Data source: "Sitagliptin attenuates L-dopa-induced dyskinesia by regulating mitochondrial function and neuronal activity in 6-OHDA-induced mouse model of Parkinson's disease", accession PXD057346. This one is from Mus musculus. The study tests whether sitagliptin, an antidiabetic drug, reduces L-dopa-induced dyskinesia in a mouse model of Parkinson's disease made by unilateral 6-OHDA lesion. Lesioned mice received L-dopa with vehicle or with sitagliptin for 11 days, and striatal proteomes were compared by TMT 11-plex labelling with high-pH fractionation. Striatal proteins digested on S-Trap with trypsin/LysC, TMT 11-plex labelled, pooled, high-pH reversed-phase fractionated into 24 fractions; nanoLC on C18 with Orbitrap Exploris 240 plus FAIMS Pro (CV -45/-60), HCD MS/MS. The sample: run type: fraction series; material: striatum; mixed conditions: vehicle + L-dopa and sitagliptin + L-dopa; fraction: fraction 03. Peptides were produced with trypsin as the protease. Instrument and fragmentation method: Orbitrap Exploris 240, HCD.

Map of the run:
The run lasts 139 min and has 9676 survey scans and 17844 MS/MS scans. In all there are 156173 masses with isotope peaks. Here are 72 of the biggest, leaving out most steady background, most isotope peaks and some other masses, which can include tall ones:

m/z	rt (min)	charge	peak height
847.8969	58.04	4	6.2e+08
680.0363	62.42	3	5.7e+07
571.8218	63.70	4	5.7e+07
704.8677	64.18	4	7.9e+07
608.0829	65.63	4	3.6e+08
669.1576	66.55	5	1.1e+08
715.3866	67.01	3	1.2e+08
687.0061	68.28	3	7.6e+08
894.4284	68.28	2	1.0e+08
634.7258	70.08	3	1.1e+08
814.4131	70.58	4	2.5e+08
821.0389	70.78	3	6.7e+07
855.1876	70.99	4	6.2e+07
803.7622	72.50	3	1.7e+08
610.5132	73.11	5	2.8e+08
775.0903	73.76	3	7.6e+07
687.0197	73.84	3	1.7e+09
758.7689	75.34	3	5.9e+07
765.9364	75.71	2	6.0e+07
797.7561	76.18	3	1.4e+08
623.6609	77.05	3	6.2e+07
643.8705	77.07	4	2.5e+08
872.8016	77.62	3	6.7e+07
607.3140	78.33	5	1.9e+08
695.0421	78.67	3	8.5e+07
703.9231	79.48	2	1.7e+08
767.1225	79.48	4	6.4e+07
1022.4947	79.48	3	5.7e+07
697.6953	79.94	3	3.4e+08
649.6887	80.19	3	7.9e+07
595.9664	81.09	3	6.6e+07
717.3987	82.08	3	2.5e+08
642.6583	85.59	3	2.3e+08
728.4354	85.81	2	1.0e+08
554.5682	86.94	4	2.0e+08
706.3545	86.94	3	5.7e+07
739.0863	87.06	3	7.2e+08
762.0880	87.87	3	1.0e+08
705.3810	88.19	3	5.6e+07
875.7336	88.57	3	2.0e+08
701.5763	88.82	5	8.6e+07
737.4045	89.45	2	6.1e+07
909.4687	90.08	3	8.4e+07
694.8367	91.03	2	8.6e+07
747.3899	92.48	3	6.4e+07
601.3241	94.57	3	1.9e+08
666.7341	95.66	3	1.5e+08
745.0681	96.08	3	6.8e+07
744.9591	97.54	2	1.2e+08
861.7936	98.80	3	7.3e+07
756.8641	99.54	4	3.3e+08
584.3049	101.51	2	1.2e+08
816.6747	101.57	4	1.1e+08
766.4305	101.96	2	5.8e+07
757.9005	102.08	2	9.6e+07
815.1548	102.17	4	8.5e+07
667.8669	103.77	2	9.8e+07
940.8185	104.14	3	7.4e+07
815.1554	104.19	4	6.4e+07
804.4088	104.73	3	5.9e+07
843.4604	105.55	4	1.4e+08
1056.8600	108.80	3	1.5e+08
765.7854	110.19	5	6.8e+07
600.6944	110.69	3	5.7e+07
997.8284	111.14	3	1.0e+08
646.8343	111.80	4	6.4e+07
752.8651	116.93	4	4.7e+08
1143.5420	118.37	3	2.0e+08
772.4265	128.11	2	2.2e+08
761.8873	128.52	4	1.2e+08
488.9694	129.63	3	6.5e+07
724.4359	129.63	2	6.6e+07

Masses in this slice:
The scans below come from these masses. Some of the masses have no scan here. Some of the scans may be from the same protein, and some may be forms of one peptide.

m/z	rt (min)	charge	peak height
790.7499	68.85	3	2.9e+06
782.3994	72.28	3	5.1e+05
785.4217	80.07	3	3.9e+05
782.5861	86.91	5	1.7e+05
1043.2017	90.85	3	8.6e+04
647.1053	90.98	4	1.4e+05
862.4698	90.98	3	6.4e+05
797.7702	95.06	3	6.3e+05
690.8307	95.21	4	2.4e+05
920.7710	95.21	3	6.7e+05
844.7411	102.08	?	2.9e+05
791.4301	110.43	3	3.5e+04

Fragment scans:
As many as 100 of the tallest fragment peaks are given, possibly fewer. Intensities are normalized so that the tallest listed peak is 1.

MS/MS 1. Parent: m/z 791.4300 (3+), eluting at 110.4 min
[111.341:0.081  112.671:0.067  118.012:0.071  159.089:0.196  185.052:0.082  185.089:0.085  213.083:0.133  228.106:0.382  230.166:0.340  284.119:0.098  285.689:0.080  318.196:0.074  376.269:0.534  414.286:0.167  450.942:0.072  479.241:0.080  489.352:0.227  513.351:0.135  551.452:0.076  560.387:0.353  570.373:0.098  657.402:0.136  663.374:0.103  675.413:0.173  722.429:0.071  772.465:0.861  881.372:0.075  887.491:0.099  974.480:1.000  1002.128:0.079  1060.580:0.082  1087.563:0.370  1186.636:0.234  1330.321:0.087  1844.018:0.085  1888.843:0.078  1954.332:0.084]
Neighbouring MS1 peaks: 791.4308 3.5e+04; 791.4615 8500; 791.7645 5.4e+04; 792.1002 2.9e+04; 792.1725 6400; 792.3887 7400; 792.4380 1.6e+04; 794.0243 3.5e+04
Fragment assignments:
376.269 y1
489.352 y2
560.387 y3
675.413 y4
772.465 y5
887.491 y6
414.286 b2
513.351 b3
570.373 b4
657.402 b5
974.480 b8
1087.563 b9
1186.636 b10
185.089 internal-DP-28
213.083 internal-DP
284.119 internal-PDA
159.089 imm. W
230.166 whole tag
Peptide matches:
* [TMT6plex]-IAVGSDSDLVIWDPDALK[TMT6plex] (near certain, 99%)
Source protein: Dihydropyrimidinase-related protein 3 (Dpysl3, Q62188)

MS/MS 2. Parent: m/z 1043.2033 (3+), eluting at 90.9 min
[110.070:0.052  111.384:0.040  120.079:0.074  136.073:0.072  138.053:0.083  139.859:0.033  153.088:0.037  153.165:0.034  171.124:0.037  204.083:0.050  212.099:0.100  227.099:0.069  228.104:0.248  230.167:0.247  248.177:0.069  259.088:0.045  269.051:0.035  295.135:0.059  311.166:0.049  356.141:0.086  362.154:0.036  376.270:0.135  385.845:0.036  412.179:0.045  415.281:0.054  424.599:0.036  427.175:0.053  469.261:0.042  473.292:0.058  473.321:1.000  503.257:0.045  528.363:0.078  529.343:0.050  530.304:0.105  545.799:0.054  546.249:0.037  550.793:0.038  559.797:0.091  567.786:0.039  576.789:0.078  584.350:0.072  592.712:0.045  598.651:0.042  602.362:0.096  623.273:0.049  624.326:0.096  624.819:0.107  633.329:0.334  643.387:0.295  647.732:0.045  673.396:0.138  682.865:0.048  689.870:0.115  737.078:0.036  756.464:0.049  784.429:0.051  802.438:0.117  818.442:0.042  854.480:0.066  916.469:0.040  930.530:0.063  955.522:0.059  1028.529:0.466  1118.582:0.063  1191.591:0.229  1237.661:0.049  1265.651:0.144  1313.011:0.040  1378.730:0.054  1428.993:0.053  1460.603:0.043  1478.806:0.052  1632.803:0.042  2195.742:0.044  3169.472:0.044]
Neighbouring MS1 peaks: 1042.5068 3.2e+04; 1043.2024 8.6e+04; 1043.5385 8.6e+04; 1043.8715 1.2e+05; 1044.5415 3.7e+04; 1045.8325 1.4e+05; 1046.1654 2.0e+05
Fragment assignments:
376.270 y1
473.321 y2
602.362 y3
673.396 y4
802.438 y5
1028.529 y7
1191.591 y8
528.363 b3
643.387 b4
854.480 b6
955.522 b7
1118.582 b8
559.797 b8^2
1265.651 b9
633.329 b9^2
1378.730 b10
689.870 b10^2
818.442 b13^2
584.350 y3-18
784.429 y5-18
469.261 b7-18^2
550.793 b8-18^2
624.326 b9-18^2
624.819 b9-17^2
1237.661 a9
212.099 internal-PN
227.099 internal-PE
259.088 internal-EE
356.141 internal-PEE
412.179 internal-TYF
415.281 internal-GK[TMT6plex]
427.175 internal-PEEA
530.304 internal-GK[TMT6plex]D
623.273 internal-PNTYF
120.079 imm. F
136.073 imm. Y
230.167 whole tag
Peptide matches:
* LGK[TMT6plex]DPNTYFIVGTAMVYPEEAEPK[TMT6plex] (near certain, 99%)
Source protein: DNA damage-binding protein 1 (Ddb1, Q3U1J4)

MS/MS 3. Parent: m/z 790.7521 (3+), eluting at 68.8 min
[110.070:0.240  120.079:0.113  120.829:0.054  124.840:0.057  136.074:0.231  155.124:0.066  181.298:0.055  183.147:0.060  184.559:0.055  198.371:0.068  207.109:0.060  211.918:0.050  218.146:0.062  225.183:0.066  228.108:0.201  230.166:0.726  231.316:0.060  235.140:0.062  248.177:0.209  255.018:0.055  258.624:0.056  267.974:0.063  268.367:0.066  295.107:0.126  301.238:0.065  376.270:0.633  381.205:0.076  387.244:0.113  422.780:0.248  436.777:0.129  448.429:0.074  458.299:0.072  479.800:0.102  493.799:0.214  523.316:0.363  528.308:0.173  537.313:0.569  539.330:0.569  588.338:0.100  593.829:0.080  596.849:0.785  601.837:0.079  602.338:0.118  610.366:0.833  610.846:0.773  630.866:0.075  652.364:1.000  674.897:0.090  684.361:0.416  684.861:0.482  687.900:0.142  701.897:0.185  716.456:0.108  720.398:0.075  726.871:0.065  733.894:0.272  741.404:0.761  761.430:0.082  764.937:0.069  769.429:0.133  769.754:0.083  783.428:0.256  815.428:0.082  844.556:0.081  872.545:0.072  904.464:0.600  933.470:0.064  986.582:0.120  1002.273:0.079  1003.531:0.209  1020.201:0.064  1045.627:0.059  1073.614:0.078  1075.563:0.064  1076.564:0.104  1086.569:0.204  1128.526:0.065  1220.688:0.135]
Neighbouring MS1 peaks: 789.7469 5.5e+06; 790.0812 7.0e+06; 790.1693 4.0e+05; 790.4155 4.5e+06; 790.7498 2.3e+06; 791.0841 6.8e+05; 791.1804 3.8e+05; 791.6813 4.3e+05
Fragment assignments:
376.270 y1
539.330 y2
610.366 y3
741.404 y4
904.464 y5
1003.531 y6
716.456 b2
387.244 b3^2
872.545 b4
436.777 b4^2
986.582 b5
493.799 b5^2
1073.614 b6
537.313 b6^2
1220.688 b7
610.846 b7^2
684.361 b8^2
733.894 b9^2
815.428 b10^2
1086.569 y7-64
528.308 b6-18^2
601.837 b7-18^2
602.338 b7-17^2
844.556 a4
1045.627 a6
295.107 internal-FM[Oxidation]
120.079 imm. F
136.074 imm. Y
230.166 whole tag
684.861 b8^2 M+1
Peptide matches:
* [TMT6plex]-EK[TMT6plex]GVNSFM[Oxidation]VYMAYK[TMT6plex] (near certain, 99%)
Source protein: Dihydropyrimidinase-related protein 3 (Dpysl3, Q62188)

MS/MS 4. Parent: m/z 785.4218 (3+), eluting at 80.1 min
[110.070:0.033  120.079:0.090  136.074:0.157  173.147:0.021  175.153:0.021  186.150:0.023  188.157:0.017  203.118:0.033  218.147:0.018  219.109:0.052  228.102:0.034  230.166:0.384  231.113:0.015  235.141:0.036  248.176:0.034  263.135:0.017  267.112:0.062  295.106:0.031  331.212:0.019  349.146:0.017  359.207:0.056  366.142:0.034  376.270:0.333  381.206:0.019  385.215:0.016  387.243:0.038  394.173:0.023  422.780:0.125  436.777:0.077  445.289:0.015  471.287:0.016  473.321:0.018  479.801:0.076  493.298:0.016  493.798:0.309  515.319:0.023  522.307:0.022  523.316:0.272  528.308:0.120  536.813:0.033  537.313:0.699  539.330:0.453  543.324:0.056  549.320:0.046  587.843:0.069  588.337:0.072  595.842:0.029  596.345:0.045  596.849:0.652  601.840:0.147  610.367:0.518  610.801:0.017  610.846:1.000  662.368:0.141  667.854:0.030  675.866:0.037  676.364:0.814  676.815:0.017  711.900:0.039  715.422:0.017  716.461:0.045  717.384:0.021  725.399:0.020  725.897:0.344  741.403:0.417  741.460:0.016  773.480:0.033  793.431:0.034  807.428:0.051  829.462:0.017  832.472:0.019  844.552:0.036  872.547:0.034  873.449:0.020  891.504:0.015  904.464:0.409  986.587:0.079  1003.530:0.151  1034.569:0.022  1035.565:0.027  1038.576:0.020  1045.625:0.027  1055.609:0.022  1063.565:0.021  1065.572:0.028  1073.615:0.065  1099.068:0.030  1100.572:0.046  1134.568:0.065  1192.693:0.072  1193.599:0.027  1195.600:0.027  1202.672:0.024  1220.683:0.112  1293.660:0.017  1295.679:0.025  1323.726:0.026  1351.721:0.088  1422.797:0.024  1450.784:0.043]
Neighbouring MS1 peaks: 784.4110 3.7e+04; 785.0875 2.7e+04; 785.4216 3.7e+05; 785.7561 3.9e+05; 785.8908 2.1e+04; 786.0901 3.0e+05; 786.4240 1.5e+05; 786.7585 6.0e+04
Against scan 3, the neutral mass is about 15.99 Da lighter. Shared peaks include that scan's b7, b7^2, y1, y2, y3, y4, y5 and y6. Moved by the same mass, divided by the ion's charge: scan 3's b8^2 to 676.364, b9^2 to 725.897, b10^2 to 807.428.
Fragment assignments:
376.270 y1
539.330 y2
610.367 y3
741.403 y4
904.464 y5
1003.530 y6
1134.568 y7
359.207 b1
716.461 b2
773.480 b3
387.243 b3^2
872.547 b4
436.777 b4^2
986.587 b5
493.798 b5^2
1073.615 b6
537.313 b6^2
1220.683 b7
610.846 b7^2
1351.721 b8
676.364 b8^2
1450.784 b9
725.897 b9^2
807.428 b10^2
522.307 y2-17
1055.609 b6-18
528.308 b6-18^2
1202.672 b7-18
601.840 b7-18^2
667.854 b8-17^2
717.384 b9-17^2
331.212 a1
844.552 a4
1045.625 a6
1192.693 a7
1323.726 a8
1422.797 a9
203.118 internal-MV-28
231.113 internal-MV
235.141 internal-VY-28
263.135 internal-VY
267.112 internal-YM-28
295.106 internal-YM
349.146 internal-NSF
366.142 internal-SFM
394.173 internal-MVY
120.079 imm. F
136.074 imm. Y
230.166 whole tag
Peptide matches:
* [TMT6plex]-EK[TMT6plex]GVNSFMVYMAYK[TMT6plex] (near certain, 99%)
Source protein: Dihydropyrimidinase-related protein 3 (Dpysl3, Q62188)

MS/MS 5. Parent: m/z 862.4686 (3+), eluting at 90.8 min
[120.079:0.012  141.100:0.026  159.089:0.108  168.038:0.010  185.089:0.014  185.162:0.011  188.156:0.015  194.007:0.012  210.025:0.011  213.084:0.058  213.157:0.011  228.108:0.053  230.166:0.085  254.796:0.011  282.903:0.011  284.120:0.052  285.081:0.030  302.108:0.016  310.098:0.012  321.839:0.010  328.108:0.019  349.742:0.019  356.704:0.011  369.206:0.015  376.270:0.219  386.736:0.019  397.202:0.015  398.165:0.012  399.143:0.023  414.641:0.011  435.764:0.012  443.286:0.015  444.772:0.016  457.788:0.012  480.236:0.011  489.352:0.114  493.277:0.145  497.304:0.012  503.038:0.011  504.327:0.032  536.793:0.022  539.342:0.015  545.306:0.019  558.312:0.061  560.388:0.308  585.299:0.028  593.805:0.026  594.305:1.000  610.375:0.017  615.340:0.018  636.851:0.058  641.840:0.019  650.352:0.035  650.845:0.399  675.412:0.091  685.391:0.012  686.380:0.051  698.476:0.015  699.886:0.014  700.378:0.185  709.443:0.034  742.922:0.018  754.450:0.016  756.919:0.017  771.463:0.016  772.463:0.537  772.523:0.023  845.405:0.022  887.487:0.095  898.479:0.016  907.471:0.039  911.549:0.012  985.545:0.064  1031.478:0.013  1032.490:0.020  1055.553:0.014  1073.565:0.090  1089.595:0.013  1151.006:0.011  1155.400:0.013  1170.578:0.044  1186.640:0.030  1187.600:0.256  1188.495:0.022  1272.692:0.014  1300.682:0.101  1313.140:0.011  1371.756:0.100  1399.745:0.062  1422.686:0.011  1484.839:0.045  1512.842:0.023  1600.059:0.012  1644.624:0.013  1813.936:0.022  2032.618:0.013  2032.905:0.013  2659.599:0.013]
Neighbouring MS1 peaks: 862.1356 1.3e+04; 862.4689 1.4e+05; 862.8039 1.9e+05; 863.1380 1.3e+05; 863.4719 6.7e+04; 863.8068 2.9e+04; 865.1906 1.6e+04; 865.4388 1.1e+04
Relative to scan 1, this peptide measures about 213.12 Da heavier. Shared peaks include scan 1's y1, y2, y3, y4, y5 and y6. Shifted by that mass: that scan's b8 to 1187.600 (b10 here), b9 to 1300.682 (b11 here), b10 to 1399.745 (b12 here).
Fragment assignments:
376.270 y1
489.352 y2
560.388 y3
675.412 y4
772.463 y5
386.736 y5^2
887.487 y6
1073.565 y7
1186.640 y8
443.286 b2
435.764 b7^2
985.545 b8
493.277 b8^2
536.793 b9^2
1187.600 b10
594.305 b10^2
1300.682 b11
650.845 b11^2
1399.745 b12
700.378 b12^2
1512.842 b13
756.919 b13^2
1813.936 b15
907.471 b15^2
754.450 y5-18
539.342 b3-17
610.375 b4-17
709.443 b5-17
1055.553 b9-17
1170.578 b10-17
585.299 b10-18^2
641.840 b11-18^2
1272.692 a11
1371.756 a12
1484.839 a13
185.089 internal-DP-28
185.162 internal-LV-28
213.084 internal-DP
213.157 internal-LV
284.120 internal-PDA
302.108 internal-WD
328.108 internal-DPD
397.202 internal-PDAL
399.143 internal-DPDA
159.089 imm. W
230.166 whole tag
Peptide matches:
* [TMT6plex]-GRIAVGSDSDLVIWDPDALK[TMT6plex] (near certain, 99%)
Source protein: Dihydropyrimidinase-related protein 3 (Dpysl3, Q62188)

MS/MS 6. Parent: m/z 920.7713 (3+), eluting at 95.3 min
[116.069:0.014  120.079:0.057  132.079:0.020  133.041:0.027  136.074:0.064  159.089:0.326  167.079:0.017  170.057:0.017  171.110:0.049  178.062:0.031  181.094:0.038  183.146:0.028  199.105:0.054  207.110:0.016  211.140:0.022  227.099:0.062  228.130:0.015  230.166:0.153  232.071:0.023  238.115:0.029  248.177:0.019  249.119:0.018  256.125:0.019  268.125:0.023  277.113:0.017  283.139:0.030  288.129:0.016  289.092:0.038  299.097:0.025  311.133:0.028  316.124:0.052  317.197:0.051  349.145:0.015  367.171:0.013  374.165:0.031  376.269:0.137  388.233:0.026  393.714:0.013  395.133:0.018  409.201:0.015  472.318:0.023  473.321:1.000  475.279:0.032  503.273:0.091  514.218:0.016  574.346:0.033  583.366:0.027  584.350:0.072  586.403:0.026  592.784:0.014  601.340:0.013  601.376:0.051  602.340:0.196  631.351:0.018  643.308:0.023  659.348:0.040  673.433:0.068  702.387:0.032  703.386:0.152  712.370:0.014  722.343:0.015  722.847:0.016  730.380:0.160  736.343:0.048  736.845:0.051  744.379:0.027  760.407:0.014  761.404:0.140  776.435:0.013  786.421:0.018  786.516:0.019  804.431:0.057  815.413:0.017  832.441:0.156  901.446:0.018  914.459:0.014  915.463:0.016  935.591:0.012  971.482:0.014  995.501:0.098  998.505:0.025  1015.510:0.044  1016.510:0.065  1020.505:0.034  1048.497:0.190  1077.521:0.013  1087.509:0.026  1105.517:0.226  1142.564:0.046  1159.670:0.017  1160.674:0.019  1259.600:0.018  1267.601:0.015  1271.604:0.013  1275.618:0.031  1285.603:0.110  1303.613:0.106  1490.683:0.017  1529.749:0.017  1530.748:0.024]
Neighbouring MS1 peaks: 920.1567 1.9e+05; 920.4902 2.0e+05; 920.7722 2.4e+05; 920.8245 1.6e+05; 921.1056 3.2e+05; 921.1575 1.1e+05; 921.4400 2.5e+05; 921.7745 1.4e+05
Fragment assignments:
376.269 y1
473.321 y2
601.376 y3
761.404 y4
832.441 y5
995.501 y6
1142.564 y7
1271.604 y8
317.197 b1
503.273 b2
602.340 b3
703.386 b4
804.431 b5
1048.497 b7
1105.517 b8
1303.613 b10
583.366 y3-18
584.350 y3-17
744.379 y4-17
815.413 y5-17
786.421 b5-18
901.446 b6-18
1087.509 b8-18
1285.603 b10-18
475.279 a2
574.346 a3
776.435 a5
1020.505 a7
1077.521 a8
1275.618 a10
171.110 internal-PT-28
181.094 internal-PT-18
199.105 internal-PT
232.071 internal-AC[Carbamidomethyl]
238.115 internal-GPT-18
249.119 internal-EF-28
256.125 internal-GPT
277.113 internal-EF
283.139 internal-FY-28
288.129 internal-TW
289.092 internal-C[Carbamidomethyl]Q
311.133 internal-FY
316.124 internal-WE
395.133 internal-YAC[Carbamidomethyl]
514.218 internal-PTWE
120.079 imm. F
133.041 imm. C(cam)
136.074 imm. Y
159.089 imm. W
230.166 whole tag
Peptide matches:
* [TMT6plex]-SWVTTDEGPTWEFYAC[Carbamidomethyl]QPK[TMT6plex] (near certain, 99%)
Source protein: Netrin-G2 (Ntng2, Q8R4F1)
Further peaks fit a co-eluting peptide: [TMT6plex]-SAPSSAPSTPLSTDAPEFLSIPK[TMT6plex], charge 3, m/z 920.16; its peaks: b2 388.233, y3 586.403, b5 659.348, y4 673.433, b6 730.380, y5 786.516, b8 914.459, b9 1015.510, y8 1159.670

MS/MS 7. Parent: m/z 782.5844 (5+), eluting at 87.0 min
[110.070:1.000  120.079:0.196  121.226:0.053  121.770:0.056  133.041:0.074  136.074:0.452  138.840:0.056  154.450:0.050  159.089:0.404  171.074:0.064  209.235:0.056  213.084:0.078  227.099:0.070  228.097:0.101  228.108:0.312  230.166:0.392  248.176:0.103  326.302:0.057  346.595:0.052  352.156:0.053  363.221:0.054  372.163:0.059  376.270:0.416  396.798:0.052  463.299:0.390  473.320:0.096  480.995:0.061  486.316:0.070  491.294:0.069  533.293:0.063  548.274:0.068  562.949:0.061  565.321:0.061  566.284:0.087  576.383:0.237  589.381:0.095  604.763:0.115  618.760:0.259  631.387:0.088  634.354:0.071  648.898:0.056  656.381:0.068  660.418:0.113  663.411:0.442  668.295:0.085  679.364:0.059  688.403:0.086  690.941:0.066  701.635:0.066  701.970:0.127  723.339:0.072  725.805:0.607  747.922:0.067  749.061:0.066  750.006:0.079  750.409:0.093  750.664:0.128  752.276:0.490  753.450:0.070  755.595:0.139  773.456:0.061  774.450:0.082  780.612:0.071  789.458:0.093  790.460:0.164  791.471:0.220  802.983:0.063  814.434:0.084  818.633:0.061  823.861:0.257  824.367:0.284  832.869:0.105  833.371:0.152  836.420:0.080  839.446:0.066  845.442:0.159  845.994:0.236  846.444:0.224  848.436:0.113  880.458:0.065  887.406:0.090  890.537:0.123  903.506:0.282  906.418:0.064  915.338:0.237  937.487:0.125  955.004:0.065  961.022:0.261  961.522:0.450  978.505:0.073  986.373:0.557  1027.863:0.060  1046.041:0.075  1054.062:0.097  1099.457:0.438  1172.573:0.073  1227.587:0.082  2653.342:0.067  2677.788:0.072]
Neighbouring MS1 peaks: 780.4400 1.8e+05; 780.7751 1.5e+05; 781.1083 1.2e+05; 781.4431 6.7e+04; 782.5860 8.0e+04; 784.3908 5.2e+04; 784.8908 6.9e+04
Fragment assignments:
376.270 y1
463.299 y2
576.383 y3
663.411 y4
791.471 y5
890.537 y6
845.994 y11^2
903.506 y12^2
961.022 y13^2
1054.062 y14^2
752.276 b4
915.338 b5
986.373 b6
1099.457 b7
618.760 b8^2
668.295 b9^2
725.805 b10^2
832.869 b12^2
701.635 b15^3
773.456 y5-18
774.450 y5-17
823.861 b12-18^2
352.156 internal-HVD
486.316 internal-K[TMT6plex]Q
110.070 imm. H
133.041 imm. C(cam)
136.074 imm. Y
159.089 imm. W
230.166 whole tag
701.970 b15^3 M+1
824.367 b12-18^2 M+1
833.371 b12^2 M+1
961.522 y13^2 M+1
Peptide matches:
* [TMT6plex]-SC[Carbamidomethyl]C[Carbamidomethyl]DYALHVDITHWN[Deamidated]DSVK[TMT6plex]QEVQSLSK[TMT6plex] picked at isotope +1 (very likely, 90%)
Source protein: Dihydropyrimidinase-related protein 3 (Dpysl3, Q62188)

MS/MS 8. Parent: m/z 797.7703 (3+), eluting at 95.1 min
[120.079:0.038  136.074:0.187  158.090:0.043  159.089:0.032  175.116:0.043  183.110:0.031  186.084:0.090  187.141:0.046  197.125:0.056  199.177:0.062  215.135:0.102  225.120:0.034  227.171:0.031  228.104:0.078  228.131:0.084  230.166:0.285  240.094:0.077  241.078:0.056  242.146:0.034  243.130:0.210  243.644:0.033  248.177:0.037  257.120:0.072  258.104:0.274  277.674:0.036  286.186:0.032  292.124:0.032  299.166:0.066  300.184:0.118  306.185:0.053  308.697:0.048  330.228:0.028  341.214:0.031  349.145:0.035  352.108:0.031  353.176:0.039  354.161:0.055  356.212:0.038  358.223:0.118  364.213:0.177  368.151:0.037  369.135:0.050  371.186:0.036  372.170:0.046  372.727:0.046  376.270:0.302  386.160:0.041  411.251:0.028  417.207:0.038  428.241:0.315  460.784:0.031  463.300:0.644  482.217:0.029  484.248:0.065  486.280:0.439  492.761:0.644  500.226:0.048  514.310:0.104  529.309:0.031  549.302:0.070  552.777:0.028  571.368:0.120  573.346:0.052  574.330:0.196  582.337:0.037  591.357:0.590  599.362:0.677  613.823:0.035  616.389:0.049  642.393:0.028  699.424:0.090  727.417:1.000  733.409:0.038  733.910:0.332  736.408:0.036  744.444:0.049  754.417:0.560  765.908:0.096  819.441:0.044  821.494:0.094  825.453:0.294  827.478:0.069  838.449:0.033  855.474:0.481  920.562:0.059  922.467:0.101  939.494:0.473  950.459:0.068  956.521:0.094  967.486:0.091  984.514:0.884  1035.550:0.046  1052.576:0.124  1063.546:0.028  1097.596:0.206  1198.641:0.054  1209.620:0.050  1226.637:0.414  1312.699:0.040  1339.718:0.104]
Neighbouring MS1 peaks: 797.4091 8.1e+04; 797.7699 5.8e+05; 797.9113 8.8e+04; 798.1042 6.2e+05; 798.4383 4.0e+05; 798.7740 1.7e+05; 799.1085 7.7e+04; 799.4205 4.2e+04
Fragment assignments:
376.270 y1
463.300 y2
591.357 y3
754.417 y4
825.453 y5
939.494 y6
1052.576 y7
358.223 b1
486.280 b2
599.362 b3
727.417 b4
855.474 b5
984.514 b6
1097.596 b7
1226.637 b8
1339.718 b9
573.346 y3-18
574.330 y3-17
736.408 y4-18
922.467 y6-17
1035.550 y7-17
582.337 b3-17
838.449 b5-17
967.486 b6-17
1209.620 b8-17
330.228 a1
571.368 a3
699.424 a4
827.478 a5
956.521 a6
1198.641 a8
158.090 internal-NA-28
186.084 internal-NA
199.177 internal-LL-28
215.135 internal-EL-28
225.120 internal-EL-18
227.171 internal-LL
228.131 internal-LN
240.094 internal-QE-18
242.146 internal-QL
243.130 internal-EL
257.120 internal-QQ
258.104 internal-QE
292.124 internal-YQ
299.166 internal-LNA
341.214 internal-LLN
349.145 internal-NAY
353.176 internal-QEL-18
354.161 internal-ELE-18
356.212 internal-LEL
368.151 internal-QQE-18
371.186 internal-QEL
372.170 internal-ELE
386.160 internal-QQE
500.226 internal-QELE
136.074 imm. Y
230.166 whole tag
Peptide matches:
* [TMT6plex]-QQLQQELELLNAYQSK[TMT6plex] (near certain, 99%)
Source protein: Isoform 2 of Serine/threonine-protein kinase TAO2 (Taok2, Q6ZQ29-2) (or a close relative)

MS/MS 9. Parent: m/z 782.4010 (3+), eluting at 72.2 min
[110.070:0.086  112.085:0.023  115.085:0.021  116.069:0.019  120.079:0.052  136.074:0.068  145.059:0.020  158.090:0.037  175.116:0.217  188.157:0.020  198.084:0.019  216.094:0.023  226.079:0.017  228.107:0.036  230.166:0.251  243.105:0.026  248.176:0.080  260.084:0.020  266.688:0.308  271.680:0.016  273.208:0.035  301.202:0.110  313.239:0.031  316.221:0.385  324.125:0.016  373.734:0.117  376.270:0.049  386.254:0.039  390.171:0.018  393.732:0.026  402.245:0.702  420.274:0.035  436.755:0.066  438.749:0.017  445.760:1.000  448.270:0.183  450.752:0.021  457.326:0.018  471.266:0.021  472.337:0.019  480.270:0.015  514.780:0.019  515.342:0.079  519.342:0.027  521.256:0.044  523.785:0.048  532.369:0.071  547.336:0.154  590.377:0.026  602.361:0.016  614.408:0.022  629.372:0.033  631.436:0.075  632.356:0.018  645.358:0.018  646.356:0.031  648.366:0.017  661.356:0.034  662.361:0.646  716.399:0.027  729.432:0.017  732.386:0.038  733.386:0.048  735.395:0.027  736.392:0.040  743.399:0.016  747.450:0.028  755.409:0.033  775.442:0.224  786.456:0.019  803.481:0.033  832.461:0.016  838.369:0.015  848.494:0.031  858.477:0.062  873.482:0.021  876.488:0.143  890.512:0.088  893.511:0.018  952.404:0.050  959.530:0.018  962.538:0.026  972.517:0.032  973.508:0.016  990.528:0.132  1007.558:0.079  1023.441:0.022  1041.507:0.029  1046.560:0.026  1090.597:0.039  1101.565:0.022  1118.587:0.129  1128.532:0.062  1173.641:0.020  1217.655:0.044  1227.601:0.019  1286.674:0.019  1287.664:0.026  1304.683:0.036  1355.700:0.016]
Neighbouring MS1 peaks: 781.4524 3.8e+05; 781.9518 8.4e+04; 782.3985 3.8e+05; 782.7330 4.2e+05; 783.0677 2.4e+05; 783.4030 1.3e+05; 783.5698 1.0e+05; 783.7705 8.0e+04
Fragment assignments:
175.116 y1
532.369 y2
266.688 y2^2
631.436 y3
316.221 y3^2
373.734 y4^2
803.481 y5
402.245 y5^2
890.512 y6
445.760 y6^2
1041.507 y7
521.256 y7^2
1128.532 y8
1227.601 y9
301.202 b1
448.270 b2
547.336 b3
662.361 b4
775.442 b5
876.488 b6
990.528 b7
1118.587 b8
1217.655 b9
1304.683 b10
158.090 y1-17
515.342 y2-17
614.408 y3-17
729.432 y4-17
786.456 y5-17
393.732 y5-17^2
873.482 y6-17
436.755 y6-18^2
858.477 b6-18
972.517 b7-18
973.508 b7-17
1101.565 b8-17
1286.674 b10-18
1287.664 b10-17
273.208 a1
420.274 a2
519.342 a3
747.450 a5
848.494 a6
962.538 a7
1090.597 a8
145.059 internal-SG
198.084 internal-TN-18
216.094 internal-TN
243.105 internal-NQ
260.084 internal-SGD
457.326 internal-VK[TMT6plex]
629.372 internal-GDVK[TMT6plex]
112.085 imm. R-17
120.079 imm. F
230.166 whole tag
Peptide matches:
* [TMT6plex]-AFVDLTNQVSC[Trioxidation]SGDVK[TMT6plex]R (very likely, 90%)
Source protein: Phosphoacetylglucosamine mutase (Pgm3, Q9CYR6)

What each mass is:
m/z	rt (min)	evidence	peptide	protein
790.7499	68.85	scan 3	[TMT6plex]-EK[TMT6plex]GVNSFM[Oxidation]VYMAYK[TMT6plex]	Dpysl3
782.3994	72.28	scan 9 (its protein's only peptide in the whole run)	[TMT6plex]-AFVDLTNQVSC[Trioxidation]SGDVK[TMT6plex]R	Pgm3 (rests on one peptide)
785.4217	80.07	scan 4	[TMT6plex]-EK[TMT6plex]GVNSFMVYMAYK[TMT6plex]	Dpysl3
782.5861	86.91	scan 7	[TMT6plex]-SC[Carbamidomethyl]C[Carbamidomethyl]DYALHVDITHWN[Deamidated]DSVK[TMT6plex]QEVQSLSK[TMT6plex] picked at isotope +1	Dpysl3
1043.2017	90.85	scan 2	LGK[TMT6plex]DPNTYFIVGTAMVYPEEAEPK[TMT6plex]	Ddb1
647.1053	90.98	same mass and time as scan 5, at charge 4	[TMT6plex]-GRIAVGSDSDLVIWDPDALK[TMT6plex]	Dpysl3
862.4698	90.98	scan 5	[TMT6plex]-GRIAVGSDSDLVIWDPDALK[TMT6plex]	Dpysl3
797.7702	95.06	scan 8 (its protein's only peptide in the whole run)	[TMT6plex]-QQLQQELELLNAYQSK[TMT6plex]	Taok2 (or a close relative) (rests on one peptide)
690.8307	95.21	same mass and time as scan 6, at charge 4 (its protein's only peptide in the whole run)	[TMT6plex]-SWVTTDEGPTWEFYAC[Carbamidomethyl]QPK[TMT6plex]	Ntng2 (rests on one peptide)
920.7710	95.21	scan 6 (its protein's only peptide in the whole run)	[TMT6plex]-SWVTTDEGPTWEFYAC[Carbamidomethyl]QPK[TMT6plex]	Ntng2 (rests on one peptide)
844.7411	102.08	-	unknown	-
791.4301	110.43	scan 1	[TMT6plex]-IAVGSDSDLVIWDPDALK[TMT6plex]	Dpysl3

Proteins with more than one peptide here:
- Scans 1, 3, 4, 5 and 7: 4 peptides of Dihydropyrimidinase-related protein 3 (Dpysl3, Q62188). These scans cover residues 131-171 and 399-418 of its 570 residues.